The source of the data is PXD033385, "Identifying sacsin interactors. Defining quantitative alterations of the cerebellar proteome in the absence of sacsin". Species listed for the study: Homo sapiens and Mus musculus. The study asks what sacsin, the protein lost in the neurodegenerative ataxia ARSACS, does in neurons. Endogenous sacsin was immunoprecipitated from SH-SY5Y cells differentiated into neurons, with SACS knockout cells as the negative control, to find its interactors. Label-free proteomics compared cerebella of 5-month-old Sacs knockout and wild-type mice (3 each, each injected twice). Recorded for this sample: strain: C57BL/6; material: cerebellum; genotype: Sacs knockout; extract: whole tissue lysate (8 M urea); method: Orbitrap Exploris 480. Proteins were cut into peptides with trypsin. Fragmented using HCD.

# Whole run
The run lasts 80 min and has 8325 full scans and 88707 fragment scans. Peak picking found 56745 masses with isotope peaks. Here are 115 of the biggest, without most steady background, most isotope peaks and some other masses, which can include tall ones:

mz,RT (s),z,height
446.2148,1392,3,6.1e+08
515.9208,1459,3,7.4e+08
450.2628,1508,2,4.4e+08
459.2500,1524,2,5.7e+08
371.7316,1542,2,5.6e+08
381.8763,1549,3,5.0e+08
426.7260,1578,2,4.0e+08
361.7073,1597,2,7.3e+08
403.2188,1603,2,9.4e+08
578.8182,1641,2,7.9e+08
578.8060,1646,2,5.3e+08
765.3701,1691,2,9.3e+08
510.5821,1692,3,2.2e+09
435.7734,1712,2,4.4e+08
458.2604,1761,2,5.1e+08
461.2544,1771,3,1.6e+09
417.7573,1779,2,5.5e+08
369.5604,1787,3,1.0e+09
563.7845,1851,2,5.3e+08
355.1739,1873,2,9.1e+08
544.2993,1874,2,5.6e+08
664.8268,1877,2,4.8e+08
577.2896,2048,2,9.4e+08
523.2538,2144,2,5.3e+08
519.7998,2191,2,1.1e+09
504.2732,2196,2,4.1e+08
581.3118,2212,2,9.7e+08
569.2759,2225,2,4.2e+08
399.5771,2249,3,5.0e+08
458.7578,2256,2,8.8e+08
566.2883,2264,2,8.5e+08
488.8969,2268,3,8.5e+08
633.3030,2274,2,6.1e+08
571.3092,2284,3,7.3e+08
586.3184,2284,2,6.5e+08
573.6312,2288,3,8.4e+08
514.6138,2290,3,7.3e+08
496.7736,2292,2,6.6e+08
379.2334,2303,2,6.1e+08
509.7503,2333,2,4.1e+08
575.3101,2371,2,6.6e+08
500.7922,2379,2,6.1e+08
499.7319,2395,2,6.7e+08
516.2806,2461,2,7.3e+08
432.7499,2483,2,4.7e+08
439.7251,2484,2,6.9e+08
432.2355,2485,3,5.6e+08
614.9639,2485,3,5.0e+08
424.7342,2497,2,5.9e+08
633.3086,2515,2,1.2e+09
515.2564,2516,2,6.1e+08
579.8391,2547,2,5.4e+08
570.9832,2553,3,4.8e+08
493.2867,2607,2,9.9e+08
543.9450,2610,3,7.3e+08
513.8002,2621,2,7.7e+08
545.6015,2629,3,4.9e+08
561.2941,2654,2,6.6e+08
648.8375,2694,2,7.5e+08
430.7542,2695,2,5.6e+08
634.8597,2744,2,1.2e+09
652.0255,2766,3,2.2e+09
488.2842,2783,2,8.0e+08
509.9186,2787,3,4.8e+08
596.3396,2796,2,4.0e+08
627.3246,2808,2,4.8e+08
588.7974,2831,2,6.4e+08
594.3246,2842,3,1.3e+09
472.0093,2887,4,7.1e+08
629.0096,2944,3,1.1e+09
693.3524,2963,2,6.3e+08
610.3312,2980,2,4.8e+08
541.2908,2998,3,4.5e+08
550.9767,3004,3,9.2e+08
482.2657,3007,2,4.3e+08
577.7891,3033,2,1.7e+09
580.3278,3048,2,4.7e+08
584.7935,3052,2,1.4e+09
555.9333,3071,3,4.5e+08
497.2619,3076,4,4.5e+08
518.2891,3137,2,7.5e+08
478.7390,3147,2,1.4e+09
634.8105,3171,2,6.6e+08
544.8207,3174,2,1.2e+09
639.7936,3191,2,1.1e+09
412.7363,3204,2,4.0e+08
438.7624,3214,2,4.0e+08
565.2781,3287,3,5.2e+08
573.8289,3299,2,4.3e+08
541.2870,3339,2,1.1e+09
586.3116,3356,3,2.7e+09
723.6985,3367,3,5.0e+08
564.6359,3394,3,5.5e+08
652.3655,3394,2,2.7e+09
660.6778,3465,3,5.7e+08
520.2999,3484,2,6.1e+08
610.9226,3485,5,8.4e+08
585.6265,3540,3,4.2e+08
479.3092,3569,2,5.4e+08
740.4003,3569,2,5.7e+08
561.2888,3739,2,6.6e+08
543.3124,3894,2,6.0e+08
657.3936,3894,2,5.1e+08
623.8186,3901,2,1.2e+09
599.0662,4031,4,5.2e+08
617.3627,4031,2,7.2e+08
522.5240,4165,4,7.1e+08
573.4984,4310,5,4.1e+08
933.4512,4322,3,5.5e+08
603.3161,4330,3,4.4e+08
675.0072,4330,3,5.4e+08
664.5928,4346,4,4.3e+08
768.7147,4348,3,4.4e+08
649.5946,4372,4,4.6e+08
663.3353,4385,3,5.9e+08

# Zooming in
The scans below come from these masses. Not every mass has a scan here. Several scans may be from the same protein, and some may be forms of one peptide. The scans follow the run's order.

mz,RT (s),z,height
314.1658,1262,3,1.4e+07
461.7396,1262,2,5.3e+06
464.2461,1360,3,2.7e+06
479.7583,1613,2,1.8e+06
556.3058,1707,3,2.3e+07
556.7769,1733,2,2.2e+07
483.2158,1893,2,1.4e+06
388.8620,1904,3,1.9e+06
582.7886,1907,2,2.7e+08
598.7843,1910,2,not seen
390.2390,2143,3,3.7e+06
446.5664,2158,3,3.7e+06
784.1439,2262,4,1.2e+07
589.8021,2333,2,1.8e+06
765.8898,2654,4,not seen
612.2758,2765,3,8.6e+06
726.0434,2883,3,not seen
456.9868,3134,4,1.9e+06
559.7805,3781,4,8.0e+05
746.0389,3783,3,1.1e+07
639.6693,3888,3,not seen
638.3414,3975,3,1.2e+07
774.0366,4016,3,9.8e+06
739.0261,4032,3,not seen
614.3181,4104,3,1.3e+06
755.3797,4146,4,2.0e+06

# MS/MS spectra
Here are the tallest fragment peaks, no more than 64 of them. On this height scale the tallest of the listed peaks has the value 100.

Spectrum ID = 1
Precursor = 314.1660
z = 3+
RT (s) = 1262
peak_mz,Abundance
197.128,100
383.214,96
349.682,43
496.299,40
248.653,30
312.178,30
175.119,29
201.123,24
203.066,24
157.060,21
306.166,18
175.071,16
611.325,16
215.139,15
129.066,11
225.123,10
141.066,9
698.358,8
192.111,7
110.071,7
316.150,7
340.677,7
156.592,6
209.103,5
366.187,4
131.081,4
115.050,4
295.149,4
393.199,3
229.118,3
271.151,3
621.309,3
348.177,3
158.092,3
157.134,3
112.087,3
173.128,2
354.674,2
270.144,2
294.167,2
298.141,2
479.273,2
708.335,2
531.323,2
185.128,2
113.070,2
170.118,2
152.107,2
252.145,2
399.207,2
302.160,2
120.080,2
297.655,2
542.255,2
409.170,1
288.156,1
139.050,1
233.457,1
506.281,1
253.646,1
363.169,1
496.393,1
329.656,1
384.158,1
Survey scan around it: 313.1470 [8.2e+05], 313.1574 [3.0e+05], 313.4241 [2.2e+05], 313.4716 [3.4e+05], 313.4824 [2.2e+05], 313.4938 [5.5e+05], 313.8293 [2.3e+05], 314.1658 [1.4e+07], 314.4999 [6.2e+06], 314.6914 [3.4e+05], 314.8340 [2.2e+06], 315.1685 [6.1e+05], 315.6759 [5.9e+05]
Matched peaks: 383.214: y3, 349.682: y6^2, 496.299: y4, 248.653: y4^2, 312.178: y2, 175.119: y1, 201.123: LS internal, 203.066: SD internal, 306.166: y5^2, 175.071: SD-28 internal, 611.325: y5, 215.139: a2, 225.123: b2-18, 698.358: y6, 192.111: y3^2, 110.071: imm. H, 316.150: LSD internal, 340.677: y6-18^2, 156.592: y2^2, 209.103: AH internal, 366.187: y3-17, 295.149: y2-17, 229.118: DI internal, 271.151: y7^3, 158.092: y1-17, 157.134: IA-28 internal, 112.087: imm. R-17, 173.128: LS-28 internal, 294.167: y2-18, 298.141: LSD-18 internal, 479.273: y4-17, 185.128: IA internal, 297.655: y5-17^2, 233.457: y6^3
Hits:
1) ELSDIAHR | 99%
Protein: Fructose-bisphosphate aldolase A (Aldoa, P05064)

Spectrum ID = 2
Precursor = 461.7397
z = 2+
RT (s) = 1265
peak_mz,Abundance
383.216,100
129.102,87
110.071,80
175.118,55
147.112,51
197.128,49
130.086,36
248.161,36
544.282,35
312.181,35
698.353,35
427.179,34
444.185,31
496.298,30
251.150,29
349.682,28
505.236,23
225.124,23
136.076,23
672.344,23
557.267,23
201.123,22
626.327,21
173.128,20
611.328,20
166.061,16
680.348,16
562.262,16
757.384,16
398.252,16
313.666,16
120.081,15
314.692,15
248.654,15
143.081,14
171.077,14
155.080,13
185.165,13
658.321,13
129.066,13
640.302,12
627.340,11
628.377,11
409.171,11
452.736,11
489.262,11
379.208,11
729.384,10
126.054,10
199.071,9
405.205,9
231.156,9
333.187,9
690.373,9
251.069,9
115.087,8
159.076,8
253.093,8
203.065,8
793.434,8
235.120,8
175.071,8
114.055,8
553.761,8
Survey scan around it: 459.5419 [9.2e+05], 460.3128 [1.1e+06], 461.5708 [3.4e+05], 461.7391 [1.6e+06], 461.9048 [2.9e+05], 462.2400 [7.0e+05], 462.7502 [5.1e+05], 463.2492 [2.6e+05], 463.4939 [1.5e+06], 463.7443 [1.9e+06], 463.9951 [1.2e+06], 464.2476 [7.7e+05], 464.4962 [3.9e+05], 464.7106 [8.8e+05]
Matched peaks: no ion series assigned
Hits: no confident match

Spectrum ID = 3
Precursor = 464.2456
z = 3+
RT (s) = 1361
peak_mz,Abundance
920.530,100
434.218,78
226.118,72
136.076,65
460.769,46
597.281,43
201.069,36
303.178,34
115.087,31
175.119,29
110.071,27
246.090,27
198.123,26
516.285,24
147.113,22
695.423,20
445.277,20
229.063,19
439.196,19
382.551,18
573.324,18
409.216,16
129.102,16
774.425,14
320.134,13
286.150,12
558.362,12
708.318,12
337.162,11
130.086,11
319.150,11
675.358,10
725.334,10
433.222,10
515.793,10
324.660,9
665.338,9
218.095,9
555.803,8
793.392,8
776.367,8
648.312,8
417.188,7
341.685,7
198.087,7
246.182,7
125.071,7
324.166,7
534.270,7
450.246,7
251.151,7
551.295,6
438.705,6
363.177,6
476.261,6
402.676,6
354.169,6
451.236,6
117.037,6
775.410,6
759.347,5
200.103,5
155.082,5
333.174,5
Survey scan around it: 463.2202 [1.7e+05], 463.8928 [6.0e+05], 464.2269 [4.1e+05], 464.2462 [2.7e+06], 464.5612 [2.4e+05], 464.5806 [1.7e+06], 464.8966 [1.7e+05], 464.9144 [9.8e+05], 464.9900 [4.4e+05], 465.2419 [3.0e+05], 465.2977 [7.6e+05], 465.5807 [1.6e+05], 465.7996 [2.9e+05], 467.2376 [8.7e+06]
Matched peaks: 920.530: y8, 460.769: y8^2, 110.071: imm. H, 246.090: b2, 516.285: y9-17^2, 147.113: y1, 695.423: y6, 445.277: y4, 229.063: b2-17, 382.551: y10^3, 573.324: y10^2, 129.102: y1-18, 558.362: y5, 130.086: y1-17, 675.358: PQHIAQ internal, 218.095: a2, 417.188: b7^2, 246.182: y2, 450.246: QHIA internal, 363.177: PQH internal, 476.261: PQHI internal
Hits:
1) MNPQPQHIAQVK | 99%
Protein: Mast/stem cell growth factor receptor Kit (Kit, P05532)

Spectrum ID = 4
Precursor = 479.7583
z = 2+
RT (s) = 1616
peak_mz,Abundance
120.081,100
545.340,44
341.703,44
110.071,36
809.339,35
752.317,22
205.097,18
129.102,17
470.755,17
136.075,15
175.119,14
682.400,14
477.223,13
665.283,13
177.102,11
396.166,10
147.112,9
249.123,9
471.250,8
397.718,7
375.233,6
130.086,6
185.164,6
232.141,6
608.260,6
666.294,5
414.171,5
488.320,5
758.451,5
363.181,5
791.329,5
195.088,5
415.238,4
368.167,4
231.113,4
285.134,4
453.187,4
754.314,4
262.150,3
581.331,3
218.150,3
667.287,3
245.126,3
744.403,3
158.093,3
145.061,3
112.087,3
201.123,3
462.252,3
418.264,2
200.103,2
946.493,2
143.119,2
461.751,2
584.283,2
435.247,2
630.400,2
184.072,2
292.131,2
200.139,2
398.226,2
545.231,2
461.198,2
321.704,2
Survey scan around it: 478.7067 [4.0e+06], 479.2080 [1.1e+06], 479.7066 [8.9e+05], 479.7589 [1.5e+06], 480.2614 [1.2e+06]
Matched peaks: 120.081: imm. F, 545.340: y5, 341.703: y6^2, 110.071: imm. H, 470.755: parent-18^2, 175.119: y1, 682.400: y6, 396.166: b3-18, 249.123: a2, 471.250: parent-17^2, 375.233: y3, 414.171: b3, 488.320: y4, 195.088: HG internal, 415.238: y7^2, 285.134: FH internal, 453.187: b4-18, 262.150: y2, 245.126: y2-17, 158.093: y1-17, 112.087: imm. R-17, 201.123: IS internal, 584.283: b5
Hits:
1) EFHGIISR | 99%
Protein: Chimaerin (Chn2, Q3V2R3)
Looks chimeric with: FGSGMNMGR, charge 2, m/z 478.71; its peaks: 205.097: b2, 232.141: y2, 292.131: b3, 363.181: y3, 477.223: y4, 608.260: y5, 665.283: y6, 752.317: y7, 809.339: y8

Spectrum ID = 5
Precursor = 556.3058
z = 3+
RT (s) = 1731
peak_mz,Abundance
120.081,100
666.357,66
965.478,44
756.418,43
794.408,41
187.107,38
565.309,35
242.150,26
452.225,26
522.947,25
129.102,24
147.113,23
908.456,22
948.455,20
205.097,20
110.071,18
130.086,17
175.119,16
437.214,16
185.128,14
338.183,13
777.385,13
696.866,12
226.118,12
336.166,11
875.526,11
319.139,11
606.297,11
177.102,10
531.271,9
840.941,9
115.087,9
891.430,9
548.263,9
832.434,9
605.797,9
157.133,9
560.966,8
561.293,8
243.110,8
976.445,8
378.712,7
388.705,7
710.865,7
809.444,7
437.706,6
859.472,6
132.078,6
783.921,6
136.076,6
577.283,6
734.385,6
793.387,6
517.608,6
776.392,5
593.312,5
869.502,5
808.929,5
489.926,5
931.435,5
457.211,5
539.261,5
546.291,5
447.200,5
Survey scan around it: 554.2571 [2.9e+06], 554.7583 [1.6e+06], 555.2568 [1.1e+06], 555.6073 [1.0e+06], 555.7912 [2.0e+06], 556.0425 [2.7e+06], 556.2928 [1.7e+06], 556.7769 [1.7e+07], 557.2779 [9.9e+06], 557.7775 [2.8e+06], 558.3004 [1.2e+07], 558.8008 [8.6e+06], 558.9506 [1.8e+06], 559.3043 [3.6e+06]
Matched peaks: 120.081: imm. F, 666.357: y5, 965.478: y8, 794.408: y6, 565.309: y4, 452.225: y3, 908.456: y7, 948.455: y8-17, 205.097: FG internal, 175.119: y1, 185.128: LA internal, 338.183: y2, 777.385: y6-17, 319.139: FGN internal, 177.102: FG-28 internal, 891.430: y7-17, 548.263: y9-17^2, 157.133: LA-28 internal, 243.110: NQ internal, 388.705: y6-18^2, 136.076: imm. Y, 447.200: FGNQ internal
Hits:
1) TLALRFGNQTLNYR | 98%
Protein: Chimaerin (Chn2, Q3V2R3)

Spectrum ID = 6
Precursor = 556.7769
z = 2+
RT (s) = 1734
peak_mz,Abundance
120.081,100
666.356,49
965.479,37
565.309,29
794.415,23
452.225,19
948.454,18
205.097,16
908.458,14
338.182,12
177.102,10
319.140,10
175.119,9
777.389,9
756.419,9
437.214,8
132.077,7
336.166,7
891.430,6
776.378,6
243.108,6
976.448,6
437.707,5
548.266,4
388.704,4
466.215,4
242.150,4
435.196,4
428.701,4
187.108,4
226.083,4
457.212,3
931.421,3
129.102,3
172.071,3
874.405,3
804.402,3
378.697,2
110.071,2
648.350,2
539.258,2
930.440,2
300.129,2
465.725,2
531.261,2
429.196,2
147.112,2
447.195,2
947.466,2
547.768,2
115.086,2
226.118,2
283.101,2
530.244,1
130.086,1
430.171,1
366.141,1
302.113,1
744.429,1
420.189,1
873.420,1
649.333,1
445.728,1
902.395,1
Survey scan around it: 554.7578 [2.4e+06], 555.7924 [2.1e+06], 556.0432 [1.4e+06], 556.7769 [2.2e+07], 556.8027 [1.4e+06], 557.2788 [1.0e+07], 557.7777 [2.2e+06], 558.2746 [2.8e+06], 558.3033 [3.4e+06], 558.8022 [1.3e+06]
Relative to scan 5, the neutral mass is about 554.36 Da lighter. Recurring here: scan 5's y1, y2, y3, y4, y5, y6, y7 and y8.
Matched peaks: 120.081: imm. F, 666.356: y5, 965.479: y8, 565.309: y4, 794.415: y6, 452.225: y3, 948.454: y8-17, 205.097: b2, 908.458: y7, 338.182: y2, 177.102: a2, 319.140: b3, 175.119: y1, 777.389: y6-17, 891.430: y7-17, 243.108: NQ internal, 548.266: parent-17^2, 388.704: y6-18^2, 435.196: y3-17, 172.071: GN internal, 648.350: y5-18, 300.129: GNQ internal, 447.195: b4, 947.466: y8-18, 547.768: parent-18^2, 430.171: b4-17, 302.113: b3-17, 649.333: y5-17, 445.728: y7-18^2
Hits:
1) FGNQTLNYR | 99%
Protein: Chimaerin (Chn2, Q3V2R3)

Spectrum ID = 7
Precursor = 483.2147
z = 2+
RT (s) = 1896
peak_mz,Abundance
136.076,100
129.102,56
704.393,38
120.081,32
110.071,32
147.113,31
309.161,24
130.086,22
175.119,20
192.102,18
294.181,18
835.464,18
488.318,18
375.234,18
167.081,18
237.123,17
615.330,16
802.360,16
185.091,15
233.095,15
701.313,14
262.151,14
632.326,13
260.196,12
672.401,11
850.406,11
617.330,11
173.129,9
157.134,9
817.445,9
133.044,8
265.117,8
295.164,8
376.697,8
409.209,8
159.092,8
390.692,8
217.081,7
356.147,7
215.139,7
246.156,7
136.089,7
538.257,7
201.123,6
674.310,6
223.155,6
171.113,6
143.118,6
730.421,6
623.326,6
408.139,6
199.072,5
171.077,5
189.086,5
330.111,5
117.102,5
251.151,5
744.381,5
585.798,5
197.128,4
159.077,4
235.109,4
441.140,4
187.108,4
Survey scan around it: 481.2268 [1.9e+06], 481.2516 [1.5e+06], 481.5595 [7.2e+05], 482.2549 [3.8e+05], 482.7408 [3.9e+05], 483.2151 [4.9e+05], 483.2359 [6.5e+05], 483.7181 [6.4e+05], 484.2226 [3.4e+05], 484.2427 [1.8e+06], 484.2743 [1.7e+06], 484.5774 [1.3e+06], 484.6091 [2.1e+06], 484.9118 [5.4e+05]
Matched peaks: 136.076: imm. Y, 129.102: y1-18, 120.081: imm. F, 147.113: y1, 130.086: y1-17, 294.181: y2, 237.123: a2, 802.360: y6, 701.313: y5, 265.117: b2, 409.209: y3, 408.139: YED internal
Hits:
1) YTYEDFK | 99%
Protein: Receptor-type tyrosine-protein phosphatase eta (Ptprj, Q64455)

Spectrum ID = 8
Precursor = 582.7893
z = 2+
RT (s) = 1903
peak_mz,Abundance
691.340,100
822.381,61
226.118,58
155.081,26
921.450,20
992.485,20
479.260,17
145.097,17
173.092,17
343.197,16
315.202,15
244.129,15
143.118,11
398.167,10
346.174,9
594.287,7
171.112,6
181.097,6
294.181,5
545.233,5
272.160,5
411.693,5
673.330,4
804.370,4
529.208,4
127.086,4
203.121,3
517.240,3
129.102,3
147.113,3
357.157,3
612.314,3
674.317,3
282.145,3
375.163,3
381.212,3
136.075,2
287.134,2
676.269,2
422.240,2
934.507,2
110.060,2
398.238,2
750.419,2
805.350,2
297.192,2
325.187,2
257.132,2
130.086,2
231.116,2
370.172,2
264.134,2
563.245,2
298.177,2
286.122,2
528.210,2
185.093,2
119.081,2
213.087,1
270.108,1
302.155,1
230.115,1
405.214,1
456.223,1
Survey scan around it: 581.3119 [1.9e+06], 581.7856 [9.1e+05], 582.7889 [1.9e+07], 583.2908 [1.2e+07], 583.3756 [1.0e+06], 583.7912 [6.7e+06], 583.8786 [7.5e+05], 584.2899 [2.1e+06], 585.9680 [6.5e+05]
Matched peaks: 691.340: y6, 822.381: y7, 226.118: b3-18, 155.081: b2-18, 921.450: y8, 992.485: y9, 479.260: y4, 145.097: a2, 173.092: b2, 343.197: b4, 315.202: a4, 244.129: b3, 143.118: AV-28 internal, 398.167: PDGQ internal, 346.174: y6^2, 594.287: y5, 171.112: AV internal, 294.181: y2, 545.233: PDGQF internal, 272.160: TAV internal, 411.693: y7^2, 673.330: y6-18, 804.370: y7-18, 203.121: VM-28 internal, 129.102: y1-18, 147.113: y1, 674.317: y6-17, 422.240: y3, 805.350: y7-17, 325.187: b4-18, 130.086: y1-17, 231.116: VM internal, 185.093: PD-28 internal, 213.087: PD internal, 270.108: PDG internal, 302.155: AVM internal, 405.214: y3-17, 456.223: b5-18
Hits:
1) ATAVMPDGQFK | 99%
Protein: Peroxiredoxin-1 (Prdx1, P35700)

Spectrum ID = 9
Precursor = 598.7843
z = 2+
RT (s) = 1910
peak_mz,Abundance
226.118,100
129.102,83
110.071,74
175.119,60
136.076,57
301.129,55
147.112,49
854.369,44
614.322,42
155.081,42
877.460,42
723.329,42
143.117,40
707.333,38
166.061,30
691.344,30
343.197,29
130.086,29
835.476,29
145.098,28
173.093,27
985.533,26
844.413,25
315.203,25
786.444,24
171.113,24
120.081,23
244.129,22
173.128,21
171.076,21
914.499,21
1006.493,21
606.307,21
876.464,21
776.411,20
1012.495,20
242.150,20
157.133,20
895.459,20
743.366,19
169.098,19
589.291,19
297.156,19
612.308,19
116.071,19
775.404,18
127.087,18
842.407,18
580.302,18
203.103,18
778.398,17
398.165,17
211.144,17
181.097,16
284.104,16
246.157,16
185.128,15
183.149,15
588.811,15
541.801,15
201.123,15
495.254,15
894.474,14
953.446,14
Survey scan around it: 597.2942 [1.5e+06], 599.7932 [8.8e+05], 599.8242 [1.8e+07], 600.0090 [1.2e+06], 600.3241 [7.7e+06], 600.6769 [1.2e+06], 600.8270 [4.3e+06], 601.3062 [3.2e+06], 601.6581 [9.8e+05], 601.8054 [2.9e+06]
Matched peaks: no ion series assigned
Hits: no reliable match

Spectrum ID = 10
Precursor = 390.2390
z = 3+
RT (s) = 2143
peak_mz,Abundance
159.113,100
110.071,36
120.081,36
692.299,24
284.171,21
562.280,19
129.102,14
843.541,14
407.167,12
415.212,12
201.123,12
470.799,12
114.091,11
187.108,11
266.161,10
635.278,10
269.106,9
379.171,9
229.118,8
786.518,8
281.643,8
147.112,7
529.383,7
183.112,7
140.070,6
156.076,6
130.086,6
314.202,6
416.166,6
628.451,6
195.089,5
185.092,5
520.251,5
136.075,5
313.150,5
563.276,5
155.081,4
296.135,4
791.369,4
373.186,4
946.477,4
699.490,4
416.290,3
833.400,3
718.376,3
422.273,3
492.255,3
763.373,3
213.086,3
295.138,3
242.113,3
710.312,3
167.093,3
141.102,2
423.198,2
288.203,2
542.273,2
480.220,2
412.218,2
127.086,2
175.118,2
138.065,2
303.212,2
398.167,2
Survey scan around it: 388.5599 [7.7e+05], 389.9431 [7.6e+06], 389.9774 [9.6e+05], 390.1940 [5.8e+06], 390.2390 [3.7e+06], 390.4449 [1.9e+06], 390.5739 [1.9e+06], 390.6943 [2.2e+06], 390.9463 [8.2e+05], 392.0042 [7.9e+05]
Matched peaks: 129.102: y1-18, 843.541: y8, 201.123: a2, 470.799: y9^2, 229.118: b2, 786.518: y7, 147.112: y1, 529.383: y4, 130.086: y1-17, 314.202: y9^3, 628.451: y5, 699.490: y6, 416.290: y3, 422.273: y8^2, 303.212: y2
Hits:
1) LDPGSAVLLRK | 99%
Protein: Regulating synaptic membrane exocytosis 1 (Rims1, F6VBV0)
Looks chimeric with: SVETGHLDGVFMHK, charge 4, m/z 389.94; its peaks: 187.108: b2, 284.171: y2, 415.212: y3, 562.280: y4, 833.400: y7, 946.477: y8

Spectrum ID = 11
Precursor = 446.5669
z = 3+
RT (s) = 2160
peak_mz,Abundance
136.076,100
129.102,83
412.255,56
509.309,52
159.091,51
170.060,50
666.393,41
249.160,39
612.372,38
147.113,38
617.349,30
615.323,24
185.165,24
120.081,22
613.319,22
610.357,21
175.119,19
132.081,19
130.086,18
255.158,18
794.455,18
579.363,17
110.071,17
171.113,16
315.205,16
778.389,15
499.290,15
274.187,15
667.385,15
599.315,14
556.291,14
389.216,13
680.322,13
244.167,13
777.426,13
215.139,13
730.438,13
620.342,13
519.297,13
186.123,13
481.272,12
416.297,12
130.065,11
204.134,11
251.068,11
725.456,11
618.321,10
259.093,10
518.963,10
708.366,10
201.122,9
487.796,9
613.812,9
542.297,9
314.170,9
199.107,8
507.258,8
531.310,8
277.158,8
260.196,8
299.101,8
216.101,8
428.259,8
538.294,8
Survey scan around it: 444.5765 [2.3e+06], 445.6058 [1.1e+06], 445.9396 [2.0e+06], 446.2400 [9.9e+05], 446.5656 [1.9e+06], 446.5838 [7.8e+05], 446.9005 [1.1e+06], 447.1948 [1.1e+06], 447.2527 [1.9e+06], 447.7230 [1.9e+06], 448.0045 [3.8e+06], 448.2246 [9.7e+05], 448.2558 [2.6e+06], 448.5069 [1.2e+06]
Matched peaks: 136.076: imm. Y, 129.102: y1-18, 159.091: imm. W, 666.393: y5, 147.113: y1, 130.086: y1-17, 794.455: y6, 579.363: y4, 389.216: y6-17^2, 777.426: y6-17, 416.297: y3
Hits:
1) WEEVQSYIRK | 99%
Protein: Kinectin (Ktn1, Q61595)

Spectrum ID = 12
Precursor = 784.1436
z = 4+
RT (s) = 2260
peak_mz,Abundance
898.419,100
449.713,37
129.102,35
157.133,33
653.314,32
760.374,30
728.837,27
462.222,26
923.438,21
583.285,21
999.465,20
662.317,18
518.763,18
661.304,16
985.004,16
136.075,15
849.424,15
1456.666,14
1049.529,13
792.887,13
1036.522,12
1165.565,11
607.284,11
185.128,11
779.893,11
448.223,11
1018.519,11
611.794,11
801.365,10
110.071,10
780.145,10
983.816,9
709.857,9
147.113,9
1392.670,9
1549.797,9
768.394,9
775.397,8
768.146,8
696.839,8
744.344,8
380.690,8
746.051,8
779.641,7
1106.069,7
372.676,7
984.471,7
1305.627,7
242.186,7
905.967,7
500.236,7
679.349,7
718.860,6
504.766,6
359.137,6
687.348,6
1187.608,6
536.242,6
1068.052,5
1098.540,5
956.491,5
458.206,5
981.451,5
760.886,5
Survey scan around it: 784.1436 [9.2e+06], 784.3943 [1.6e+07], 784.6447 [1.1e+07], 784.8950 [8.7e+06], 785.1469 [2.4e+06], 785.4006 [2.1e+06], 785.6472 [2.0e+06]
Matched peaks: 898.419: y8, 449.713: y8^2, 129.102: y1-18, 157.133: a2, 653.314: b12-18^2, 760.374: b7, 728.837: y13^2, 462.222: b8^2, 923.438: b8, 583.285: b10^2, 999.465: y9, 662.317: b12^2, 518.763: b9^2, 661.304: b6, 985.004: y18^2, 136.075: imm. Y, 849.424: y15^2, 1456.666: y13, 1049.529: y19^2, 792.887: y14^2, 1036.522: b9, 1165.565: b10, 607.284: y5, 185.128: b2, 779.893: parent-17^4, 1018.519: b18^2, 611.794: b11^2, 801.365: y7, 110.071: imm. H, 780.145: parent-17^4+i, 983.816: y26^3, 709.857: b13-18^2, 147.113: y1, 1392.670: y13-64, 1549.797: b14, 768.394: parent-64^4+i, 775.397: b14^2, 768.146: parent-64^4, 696.839: y13-64^2, 744.344: y6, 380.690: b7^2, 746.051: b20^3, 779.641: parent-18^4, 1106.069: y20^2, 372.676: y6^2, 1305.627: b12-18, 242.186: LK internal, 905.967: y16^2, 500.236: y9^2, 679.349: b18^3, 718.860: b13^2, 359.137: PNM[Oxidation] internal, 1187.608: y21^2, 1068.052: b19^2, 1098.540: y10, 956.491: y17^2, 458.206: PNM[Oxidation]V internal, 981.451: y9-18, 760.886: y14-64^2
Hits:
1) ALSDHHVYLEGTLLKPNM[Oxidation]VTPGHAC[Carbamidomethyl]TQK | 99%
Protein: Fructose-bisphosphate aldolase A (Aldoa, P05064)

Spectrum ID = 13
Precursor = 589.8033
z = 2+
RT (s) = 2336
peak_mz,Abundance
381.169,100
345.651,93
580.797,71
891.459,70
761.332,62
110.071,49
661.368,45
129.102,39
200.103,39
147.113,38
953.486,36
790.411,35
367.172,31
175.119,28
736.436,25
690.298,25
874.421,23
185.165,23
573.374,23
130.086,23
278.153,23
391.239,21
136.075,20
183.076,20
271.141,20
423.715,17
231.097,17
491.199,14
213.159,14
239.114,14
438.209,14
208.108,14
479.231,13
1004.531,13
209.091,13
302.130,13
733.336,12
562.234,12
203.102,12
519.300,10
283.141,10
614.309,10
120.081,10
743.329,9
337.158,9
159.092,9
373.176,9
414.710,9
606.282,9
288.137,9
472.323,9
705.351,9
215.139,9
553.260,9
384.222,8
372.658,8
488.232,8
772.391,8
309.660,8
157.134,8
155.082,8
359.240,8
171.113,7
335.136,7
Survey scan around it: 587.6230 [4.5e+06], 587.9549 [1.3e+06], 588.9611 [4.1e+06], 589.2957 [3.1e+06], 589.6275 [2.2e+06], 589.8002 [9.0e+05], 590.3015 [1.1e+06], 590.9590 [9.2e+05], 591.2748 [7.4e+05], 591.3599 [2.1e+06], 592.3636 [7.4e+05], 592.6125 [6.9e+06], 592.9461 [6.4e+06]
Matched peaks: 580.797: parent-18^2, 953.486: y8, 175.119: y1, 736.436: y6, 573.374: y5, 136.075: imm. Y, 208.108: b2-18, 209.091: b2-17, 283.141: b3, 472.323: y4, 359.240: y3
Hits:
1) QPGC[Carbamidomethyl]YTLALR | 99%
Protein: Chimaerin (Chn2, Q3V2R3)

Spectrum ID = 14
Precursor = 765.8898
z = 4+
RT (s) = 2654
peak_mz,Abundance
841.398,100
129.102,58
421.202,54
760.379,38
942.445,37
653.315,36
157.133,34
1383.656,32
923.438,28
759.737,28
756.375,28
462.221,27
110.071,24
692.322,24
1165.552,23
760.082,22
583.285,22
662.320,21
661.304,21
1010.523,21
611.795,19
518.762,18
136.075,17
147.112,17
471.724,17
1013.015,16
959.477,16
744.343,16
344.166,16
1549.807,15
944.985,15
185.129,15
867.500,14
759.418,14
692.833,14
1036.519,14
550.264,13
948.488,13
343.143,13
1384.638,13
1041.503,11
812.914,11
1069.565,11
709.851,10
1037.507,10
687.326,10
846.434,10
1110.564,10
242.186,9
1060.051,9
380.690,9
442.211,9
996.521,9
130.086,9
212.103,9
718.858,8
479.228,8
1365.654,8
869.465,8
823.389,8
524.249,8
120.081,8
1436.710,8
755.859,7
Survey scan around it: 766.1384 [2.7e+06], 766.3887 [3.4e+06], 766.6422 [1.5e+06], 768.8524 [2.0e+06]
Against scan 12, this peptide measures about 73.02 Da lighter. The peaks in common include scan 12's b9^2, b10, b10^2, b11^2, b12^2, b13^2, b14 and y1. Shifted by that mass, divided by the ion's charge: that scan's y13 to 1383.656, y13^2 to 692.322, y14^2 to 756.375, y15^2 to 812.914, y16^2 to 869.465.
Matched peaks: 841.398: y8, 129.102: y1-18, 421.202: y8^2, 760.379: b7, 942.445: y9, 653.315: b12-18^2, 157.133: a2, 1383.656: y13, 923.438: b8, 756.375: y14^2, 462.221: b8^2, 110.071: imm. H, 692.322: y13^2, 1165.552: b10, 583.285: b10^2, 662.320: b12^2, 661.304: b6, 1010.523: b18^2, 611.795: b11^2, 518.762: b9^2, 136.075: imm. Y, 147.112: y1, 471.724: y9^2, 1013.015: y19^2, 959.477: y26^3, 744.343: y7, 344.166: y6^2, 1549.807: b14, 944.985: b17^2, 185.129: b2, 1036.519: b9, 550.264: y5, 948.488: y18^2, 343.143: PNM internal, 1041.503: y10, 812.914: y15^2, 1069.565: y20^2, 709.851: b13-18^2, 687.326: y6, 846.434: y23^3, 1110.564: b20^2, 242.186: LK internal, 1060.051: b19^2, 380.690: b7^2, 442.211: PNMV internal, 130.086: y1-17, 212.103: PN internal, 718.858: b13^2, 479.228: y4, 1365.654: y13-18, 869.465: y16^2, 823.389: y8-18, 524.249: b5, 1436.710: b13
Hits:
1) ALSDHHVYLEGTLLKPNMVTPGHACTQK | 99%
Protein: Fructose-bisphosphate aldolase A (Aldoa, P05064)

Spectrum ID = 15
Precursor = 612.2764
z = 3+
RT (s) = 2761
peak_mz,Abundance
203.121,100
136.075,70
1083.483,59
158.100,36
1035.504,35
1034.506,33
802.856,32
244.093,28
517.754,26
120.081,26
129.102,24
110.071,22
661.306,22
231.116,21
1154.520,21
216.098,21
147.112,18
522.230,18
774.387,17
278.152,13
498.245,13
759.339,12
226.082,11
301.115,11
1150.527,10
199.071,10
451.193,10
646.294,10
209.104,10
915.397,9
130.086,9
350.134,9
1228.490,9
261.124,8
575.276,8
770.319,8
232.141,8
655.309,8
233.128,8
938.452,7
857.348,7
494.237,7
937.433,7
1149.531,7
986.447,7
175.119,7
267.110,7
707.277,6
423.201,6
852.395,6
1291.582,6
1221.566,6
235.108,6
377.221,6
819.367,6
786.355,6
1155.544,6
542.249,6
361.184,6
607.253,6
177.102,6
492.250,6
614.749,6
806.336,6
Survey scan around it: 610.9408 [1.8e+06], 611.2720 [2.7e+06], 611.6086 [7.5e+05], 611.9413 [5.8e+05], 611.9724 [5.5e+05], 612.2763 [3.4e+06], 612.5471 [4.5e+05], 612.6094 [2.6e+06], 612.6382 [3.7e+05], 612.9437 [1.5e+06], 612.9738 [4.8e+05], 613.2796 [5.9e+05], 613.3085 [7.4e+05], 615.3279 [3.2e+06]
Matched peaks: 203.121: a2, 136.075: imm. Y, 1083.483: y9, 802.856: y14^2, 129.102: y1-18, 110.071: imm. H, 231.116: b2, 1154.520: y10, 147.112: y1, 278.152: y2, 759.339: y13^2, 451.193: SPEH internal, 646.294: y11^2, 209.104: HA internal, 915.397: y7, 130.086: y1-17, 261.124: y2-17, 655.309: y5, 267.110: EH internal, 852.395: y15^2, 1291.582: y11, 377.221: y3, 786.355: y6, 542.249: y9^2, 492.250: y4
Hits:
1) MVSPEHAPAEMYDVMK | 99%
Protein: Mast/stem cell growth factor receptor Kit (Kit, P05532)

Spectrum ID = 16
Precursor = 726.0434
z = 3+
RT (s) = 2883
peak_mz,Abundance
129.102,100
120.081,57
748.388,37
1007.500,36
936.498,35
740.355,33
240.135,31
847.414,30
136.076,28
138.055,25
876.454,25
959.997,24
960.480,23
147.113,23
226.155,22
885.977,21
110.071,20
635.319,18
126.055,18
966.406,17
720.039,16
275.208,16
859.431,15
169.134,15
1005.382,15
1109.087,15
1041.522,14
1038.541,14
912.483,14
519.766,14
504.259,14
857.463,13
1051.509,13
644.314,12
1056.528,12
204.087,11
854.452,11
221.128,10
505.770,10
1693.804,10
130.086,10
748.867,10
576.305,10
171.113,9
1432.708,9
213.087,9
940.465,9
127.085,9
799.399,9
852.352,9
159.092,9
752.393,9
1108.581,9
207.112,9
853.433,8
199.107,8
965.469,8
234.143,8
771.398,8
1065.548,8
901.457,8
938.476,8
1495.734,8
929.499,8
Matched peaks: 129.102: y1-18, 748.388: y6, 1007.500: y8, 240.135: b2-18, 847.414: y14^2, 136.076: imm. Y, 876.454: y7, 959.997: y16^2, 147.113: y1, 635.319: y5, 720.039: parent-18^3, 275.208: y2, 859.431: y7-17, 1038.541: b9-18, 519.766: b9-18^2, 504.259: y8^2, 1056.528: b9, 1693.804: y14, 130.086: y1-17, 576.305: b10-18^2, 771.398: b13^2, 1495.734: y12
Hits:
1) EKPKPTPDYLMQLMNDKK | 99%
Protein: KH domain-containing RNA-binding protein QKI (Qki, Q9QYS9)

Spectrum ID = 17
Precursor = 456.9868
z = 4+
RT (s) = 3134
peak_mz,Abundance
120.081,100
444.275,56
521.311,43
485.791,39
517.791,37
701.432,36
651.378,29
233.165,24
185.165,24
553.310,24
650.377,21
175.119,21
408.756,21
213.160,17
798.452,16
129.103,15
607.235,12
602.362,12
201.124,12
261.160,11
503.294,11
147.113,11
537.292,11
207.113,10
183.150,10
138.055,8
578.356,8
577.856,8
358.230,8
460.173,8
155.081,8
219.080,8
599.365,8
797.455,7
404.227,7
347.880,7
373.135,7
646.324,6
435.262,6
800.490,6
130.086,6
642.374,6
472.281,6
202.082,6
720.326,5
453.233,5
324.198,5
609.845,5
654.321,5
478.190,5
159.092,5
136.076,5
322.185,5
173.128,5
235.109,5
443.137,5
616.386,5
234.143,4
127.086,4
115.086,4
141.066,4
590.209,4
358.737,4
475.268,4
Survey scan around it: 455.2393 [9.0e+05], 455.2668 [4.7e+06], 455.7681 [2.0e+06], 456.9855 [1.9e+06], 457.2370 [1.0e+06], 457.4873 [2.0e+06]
Matched peaks: 120.081: imm. F, 444.275: y8^2, 521.311: y10-64^2, 485.791: y9-64^2, 517.791: y9^2, 553.310: y10^2, 175.119: y1, 408.756: y7^2, 607.235: b5, 207.113: a2, 578.356: y11-64^2+i, 577.856: y11-64^2, 358.230: y6^2, 599.365: y5-17, 373.135: NEE internal, 435.262: y8-18^2, 720.326: b6, 609.845: y11^2, 478.190: b4, 235.109: b2, 616.386: y5, 590.209: b5-17
Hits:
1) FSNEEIAM[Oxidation]ATVTALRR | 99%
Protein: Fructose-bisphosphate aldolase A (Aldoa, P05064)

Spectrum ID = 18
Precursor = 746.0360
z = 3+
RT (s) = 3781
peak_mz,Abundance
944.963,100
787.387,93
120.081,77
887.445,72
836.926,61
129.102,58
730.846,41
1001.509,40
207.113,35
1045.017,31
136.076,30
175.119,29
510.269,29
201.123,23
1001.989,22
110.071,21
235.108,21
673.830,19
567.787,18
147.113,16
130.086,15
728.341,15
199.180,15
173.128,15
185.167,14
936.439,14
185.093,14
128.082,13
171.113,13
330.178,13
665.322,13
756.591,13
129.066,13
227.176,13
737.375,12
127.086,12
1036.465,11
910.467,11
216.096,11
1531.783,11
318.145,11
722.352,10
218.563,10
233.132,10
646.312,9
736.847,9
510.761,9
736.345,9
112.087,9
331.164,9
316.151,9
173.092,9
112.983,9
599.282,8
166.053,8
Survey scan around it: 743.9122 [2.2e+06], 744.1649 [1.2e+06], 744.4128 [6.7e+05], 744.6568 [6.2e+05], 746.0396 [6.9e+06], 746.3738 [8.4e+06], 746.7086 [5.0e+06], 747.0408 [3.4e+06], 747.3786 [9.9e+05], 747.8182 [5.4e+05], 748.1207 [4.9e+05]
Matched peaks: 944.963: y17^2, 787.387: y14^2, 120.081: imm. F, 887.445: y16^2, 836.926: y15^2, 730.846: y13^2, 1001.509: y18^2, 207.113: a2, 1045.017: y19^2, 175.119: y1, 510.269: y9^2, 201.123: SL internal, 235.108: b2, 673.830: y12^2, 567.787: y10^2, 173.128: SL-28 internal, 936.439: y17-17^2, 330.178: b3-18, 665.322: y12-17^2, 129.066: GA internal, 112.087: imm. R-17, 316.151: SLD internal, 599.282: y6-18
Hits:
1) FSLDTVINPDDRVFEQGGAR | 99%
Protein: Iron-sulfur cluster assembly 2 homolog, mitochondrial (Isca2, Q9DCB8)

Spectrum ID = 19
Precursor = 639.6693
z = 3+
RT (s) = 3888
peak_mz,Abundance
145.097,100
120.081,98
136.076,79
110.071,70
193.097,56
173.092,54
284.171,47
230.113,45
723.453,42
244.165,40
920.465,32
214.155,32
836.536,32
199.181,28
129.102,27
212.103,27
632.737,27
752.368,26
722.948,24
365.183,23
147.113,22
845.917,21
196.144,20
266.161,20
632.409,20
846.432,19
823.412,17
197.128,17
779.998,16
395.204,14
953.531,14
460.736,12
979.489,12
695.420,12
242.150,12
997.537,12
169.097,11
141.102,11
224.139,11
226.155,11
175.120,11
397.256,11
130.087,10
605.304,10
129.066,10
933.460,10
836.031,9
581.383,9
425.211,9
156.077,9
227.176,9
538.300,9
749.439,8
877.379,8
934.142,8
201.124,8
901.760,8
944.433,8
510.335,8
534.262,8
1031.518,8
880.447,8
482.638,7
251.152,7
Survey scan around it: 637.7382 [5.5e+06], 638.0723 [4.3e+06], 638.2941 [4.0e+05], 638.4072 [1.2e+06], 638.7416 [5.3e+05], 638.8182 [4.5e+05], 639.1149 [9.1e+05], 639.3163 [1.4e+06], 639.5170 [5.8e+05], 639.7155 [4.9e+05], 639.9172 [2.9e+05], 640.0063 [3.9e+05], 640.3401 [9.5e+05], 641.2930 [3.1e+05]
Matched peaks: 120.081: imm. F, 920.465: y8, 199.181: a2, 752.368: y6, 845.917: y15^2, 823.412: y7, 460.736: y8^2, 997.537: b9, 175.120: y1, 605.304: y5, 227.176: b2, 749.439: b7, 534.262: y4
Hits:
1) ILPRGPDFTPAFADFPR | 99%
Protein: Eukaryotic translation initiation factor 4 gamma 3 (Eif4g3, Q80XI3)

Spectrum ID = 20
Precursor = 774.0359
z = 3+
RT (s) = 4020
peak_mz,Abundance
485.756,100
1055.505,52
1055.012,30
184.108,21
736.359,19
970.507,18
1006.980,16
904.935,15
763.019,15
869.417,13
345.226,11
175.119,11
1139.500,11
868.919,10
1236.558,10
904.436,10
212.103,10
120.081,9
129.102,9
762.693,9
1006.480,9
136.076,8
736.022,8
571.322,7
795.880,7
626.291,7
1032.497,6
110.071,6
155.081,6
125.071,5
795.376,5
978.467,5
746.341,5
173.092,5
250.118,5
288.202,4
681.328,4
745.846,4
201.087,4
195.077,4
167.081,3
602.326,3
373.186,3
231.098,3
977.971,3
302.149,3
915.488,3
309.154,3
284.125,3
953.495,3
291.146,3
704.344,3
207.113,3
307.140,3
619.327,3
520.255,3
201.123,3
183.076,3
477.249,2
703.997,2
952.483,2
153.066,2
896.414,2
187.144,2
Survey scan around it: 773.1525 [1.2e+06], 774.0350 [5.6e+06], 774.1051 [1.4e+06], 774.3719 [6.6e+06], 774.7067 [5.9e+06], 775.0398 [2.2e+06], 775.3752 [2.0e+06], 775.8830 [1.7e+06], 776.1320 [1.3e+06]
Matched peaks: 485.756: y9^2, 1055.505: y19^2+i, 1055.012: y19^2, 184.108: a2, 736.359: y20^3+i, 970.507: y9, 1006.980: y18^2+i, 904.935: y16^2+i, 869.417: y15^2+i, 345.226: y3, 175.119: y1, 868.919: y15^2, 904.436: y16^2, 212.103: b2, 120.081: imm. F, 1006.480: y18^2, 736.022: y20^3, 795.880: y14^2+i, 626.291: PRDAAD internal, 155.081: PG internal, 795.376: y14^2, 978.467: y17^2+i, 746.341: y13^2+i, 681.328: y12^2, 745.846: y13^2, 195.077: b2-17, 602.326: y6, 373.186: PGFA internal, 977.971: y17^2, 302.149: PGF internal, 309.154: b3, 291.146: b3-18, 619.327: PGFAFV internal, 520.255: PGFAF internal, 477.249: y9-17^2
Hits:
1) NPPGFAFVEFEDPRDAADAVR | 99%
Protein: Serine/arginine-rich splicing factor 3 (Srsf3, P84104)

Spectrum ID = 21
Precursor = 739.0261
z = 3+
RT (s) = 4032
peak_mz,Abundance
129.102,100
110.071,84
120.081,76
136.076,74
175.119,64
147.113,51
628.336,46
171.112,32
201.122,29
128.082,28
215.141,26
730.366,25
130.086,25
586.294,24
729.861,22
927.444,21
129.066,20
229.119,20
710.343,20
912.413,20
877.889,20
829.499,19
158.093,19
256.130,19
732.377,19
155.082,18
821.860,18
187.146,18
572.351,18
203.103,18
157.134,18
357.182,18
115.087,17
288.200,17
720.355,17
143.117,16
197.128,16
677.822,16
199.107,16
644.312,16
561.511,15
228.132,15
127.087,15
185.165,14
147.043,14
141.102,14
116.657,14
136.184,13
Matched peaks: no ion series assigned
Hits: unidentified

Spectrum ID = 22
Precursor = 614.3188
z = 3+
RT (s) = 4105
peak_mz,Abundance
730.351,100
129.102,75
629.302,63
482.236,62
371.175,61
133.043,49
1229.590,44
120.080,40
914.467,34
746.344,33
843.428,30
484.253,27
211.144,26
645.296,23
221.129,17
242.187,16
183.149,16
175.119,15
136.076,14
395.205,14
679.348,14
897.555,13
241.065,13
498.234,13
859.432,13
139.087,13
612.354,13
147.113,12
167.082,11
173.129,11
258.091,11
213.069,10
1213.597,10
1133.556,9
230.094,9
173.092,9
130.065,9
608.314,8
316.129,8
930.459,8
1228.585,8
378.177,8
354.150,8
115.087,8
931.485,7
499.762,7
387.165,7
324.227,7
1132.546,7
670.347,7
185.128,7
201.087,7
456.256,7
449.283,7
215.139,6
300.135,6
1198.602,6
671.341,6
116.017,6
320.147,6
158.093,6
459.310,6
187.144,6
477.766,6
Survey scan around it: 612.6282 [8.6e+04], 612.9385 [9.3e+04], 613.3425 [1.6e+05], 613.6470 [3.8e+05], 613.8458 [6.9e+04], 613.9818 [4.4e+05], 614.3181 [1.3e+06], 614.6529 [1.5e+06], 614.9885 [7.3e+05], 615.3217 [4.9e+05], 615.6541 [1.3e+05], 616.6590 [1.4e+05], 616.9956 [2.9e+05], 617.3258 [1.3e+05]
Matched peaks: 730.351: y6, 629.302: y5, 482.236: y4, 371.175: b3, 133.043: a1, 1229.590: y10, 120.080: imm. F, 914.467: y8, 843.428: y7, 484.253: b4, 211.144: PL internal, 242.187: LK internal, 183.149: PL-28 internal, 175.119: y1, 136.076: imm. Y, 395.205: y3, 679.348: y11^2, 612.354: b5, 258.091: b2, 1133.556: y9+i, 230.094: a2, 608.314: parent-18^3, 316.129: PW[Dioxidation] internal, 378.177: y3-17, 499.762: b8^2, 387.165: PW[Dioxidation]A internal, 324.227: PLL internal, 1132.546: y9, 670.347: y11-18^2, 185.128: AL internal, 215.139: LT internal, 158.093: y1-17, 187.144: LT-28 internal
Hits:
1) C[Carbamidomethyl]PLLKPW[Dioxidation]ALTFSYGR | 90%
Protein: Fructose-bisphosphate aldolase A (Aldoa, P05064)

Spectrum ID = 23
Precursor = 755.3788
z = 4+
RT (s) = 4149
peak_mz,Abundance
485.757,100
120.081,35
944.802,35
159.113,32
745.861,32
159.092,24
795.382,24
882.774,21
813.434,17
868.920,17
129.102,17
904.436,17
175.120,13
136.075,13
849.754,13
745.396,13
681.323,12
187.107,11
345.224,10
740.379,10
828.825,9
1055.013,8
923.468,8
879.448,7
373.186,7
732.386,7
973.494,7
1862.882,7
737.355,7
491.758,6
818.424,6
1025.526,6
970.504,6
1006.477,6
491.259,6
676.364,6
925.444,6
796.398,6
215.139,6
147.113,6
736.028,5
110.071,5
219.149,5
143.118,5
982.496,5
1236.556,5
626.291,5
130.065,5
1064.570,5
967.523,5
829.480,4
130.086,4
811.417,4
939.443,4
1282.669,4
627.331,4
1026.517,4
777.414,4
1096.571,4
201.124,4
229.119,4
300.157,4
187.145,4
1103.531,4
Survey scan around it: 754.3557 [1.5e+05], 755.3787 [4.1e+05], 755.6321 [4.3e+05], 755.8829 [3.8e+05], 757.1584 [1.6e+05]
Compared with scan 20, this peptide measures about 698.40 Da heavier. Shared peaks include that scan's y12^2, y13^2, y14^2, y15^2, y16^2, y18^2, y19^2 and y20^3.
Matched peaks: 485.757: y9^2, 120.081: imm. F, 944.802: y25^3, 159.113: a2, 745.861: y13^2, 159.092: imm. W, 795.382: y14^2, 882.774: y24^3, 813.434: b7, 868.920: y15^2, 904.436: y16^2, 175.120: y1, 849.754: y23^3, 681.323: y12^2, 187.107: b2, 345.224: y3, 1055.013: y19^2, 373.186: b3, 970.504: y9, 1006.477: y18^2, 796.398: b7-17, 736.028: y20^3, 626.291: PRDAAD internal, 1064.570: b10, 1282.669: b12, 201.124: VE-28 internal, 229.119: VE internal, 1103.531: y20^2
Hits:
1) SVWVARNPPGFAFVEFEDPRDAADAVR | 99%
Protein: Serine/arginine-rich splicing factor 3 (Srsf3, P84104)

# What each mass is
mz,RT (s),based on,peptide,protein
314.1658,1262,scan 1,ELSDIAHR,Aldoa
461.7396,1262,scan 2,not assigned,-
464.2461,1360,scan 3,MNPQPQHIAQVK,Kit
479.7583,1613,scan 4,EFHGIISR,Chn2
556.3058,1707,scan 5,TLALRFGNQTLNYR,Chn2
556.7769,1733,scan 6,FGNQTLNYR,Chn2
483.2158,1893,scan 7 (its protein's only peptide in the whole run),YTYEDFK,Ptprj (rests on one peptide)
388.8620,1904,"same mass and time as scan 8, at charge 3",ATAVMPDGQFK,Prdx1
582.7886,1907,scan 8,ATAVMPDGQFK,Prdx1
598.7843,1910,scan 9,not assigned,-
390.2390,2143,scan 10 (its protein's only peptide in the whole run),LDPGSAVLLRK,Rims1 (rests on one peptide)
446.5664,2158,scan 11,WEEVQSYIRK,Ktn1
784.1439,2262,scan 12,ALSDHHVYLEGTLLKPNM[Oxidation]VTPGHAC[Carbamidomethyl]TQK,Aldoa
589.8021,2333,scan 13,QPGC[Carbamidomethyl]YTLALR,Chn2
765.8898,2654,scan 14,ALSDHHVYLEGTLLKPNMVTPGHACTQK,Aldoa
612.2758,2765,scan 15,MVSPEHAPAEMYDVMK,Kit
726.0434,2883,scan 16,EKPKPTPDYLMQLMNDKK,Qki
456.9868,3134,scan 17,FSNEEIAM[Oxidation]ATVTALRR,Aldoa
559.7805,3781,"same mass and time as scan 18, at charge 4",FSLDTVINPDDRVFEQGGAR,Isca2
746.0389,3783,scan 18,FSLDTVINPDDRVFEQGGAR,Isca2
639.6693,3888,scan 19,ILPRGPDFTPAFADFPR,Eif4g3
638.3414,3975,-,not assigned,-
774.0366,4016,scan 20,NPPGFAFVEFEDPRDAADAVR,Srsf3
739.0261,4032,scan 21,not assigned,-
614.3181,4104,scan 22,C[Carbamidomethyl]PLLKPW[Dioxidation]ALTFSYGR,Aldoa
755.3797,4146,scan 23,SVWVARNPPGFAFVEFEDPRDAADAVR,Srsf3

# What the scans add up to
- Scans 1, 12, 14, 17 and 22: 4 peptides of Fructose-bisphosphate aldolase A (Aldoa, P05064). These scans cover residues 15-22, 216-259 and 290-304 of its 364 residues.
- Scans 3 and 15: 2 peptides of Mast/stem cell growth factor receptor Kit (Kit, P05532). These scans cover residues 250-261 and 891-906 of its 979 residues.
- Scans 4, 5, 6 and 13: 4 peptides of Chimaerin (Chn2, Q3V2R3). These scans cover residues 59-66 and 88-106 of its 468 residues.
- Scans 20 and 23: 2 peptides of Serine/arginine-rich splicing factor 3 (Srsf3, P84104). These scans cover residues 38-64 of its 164 residues.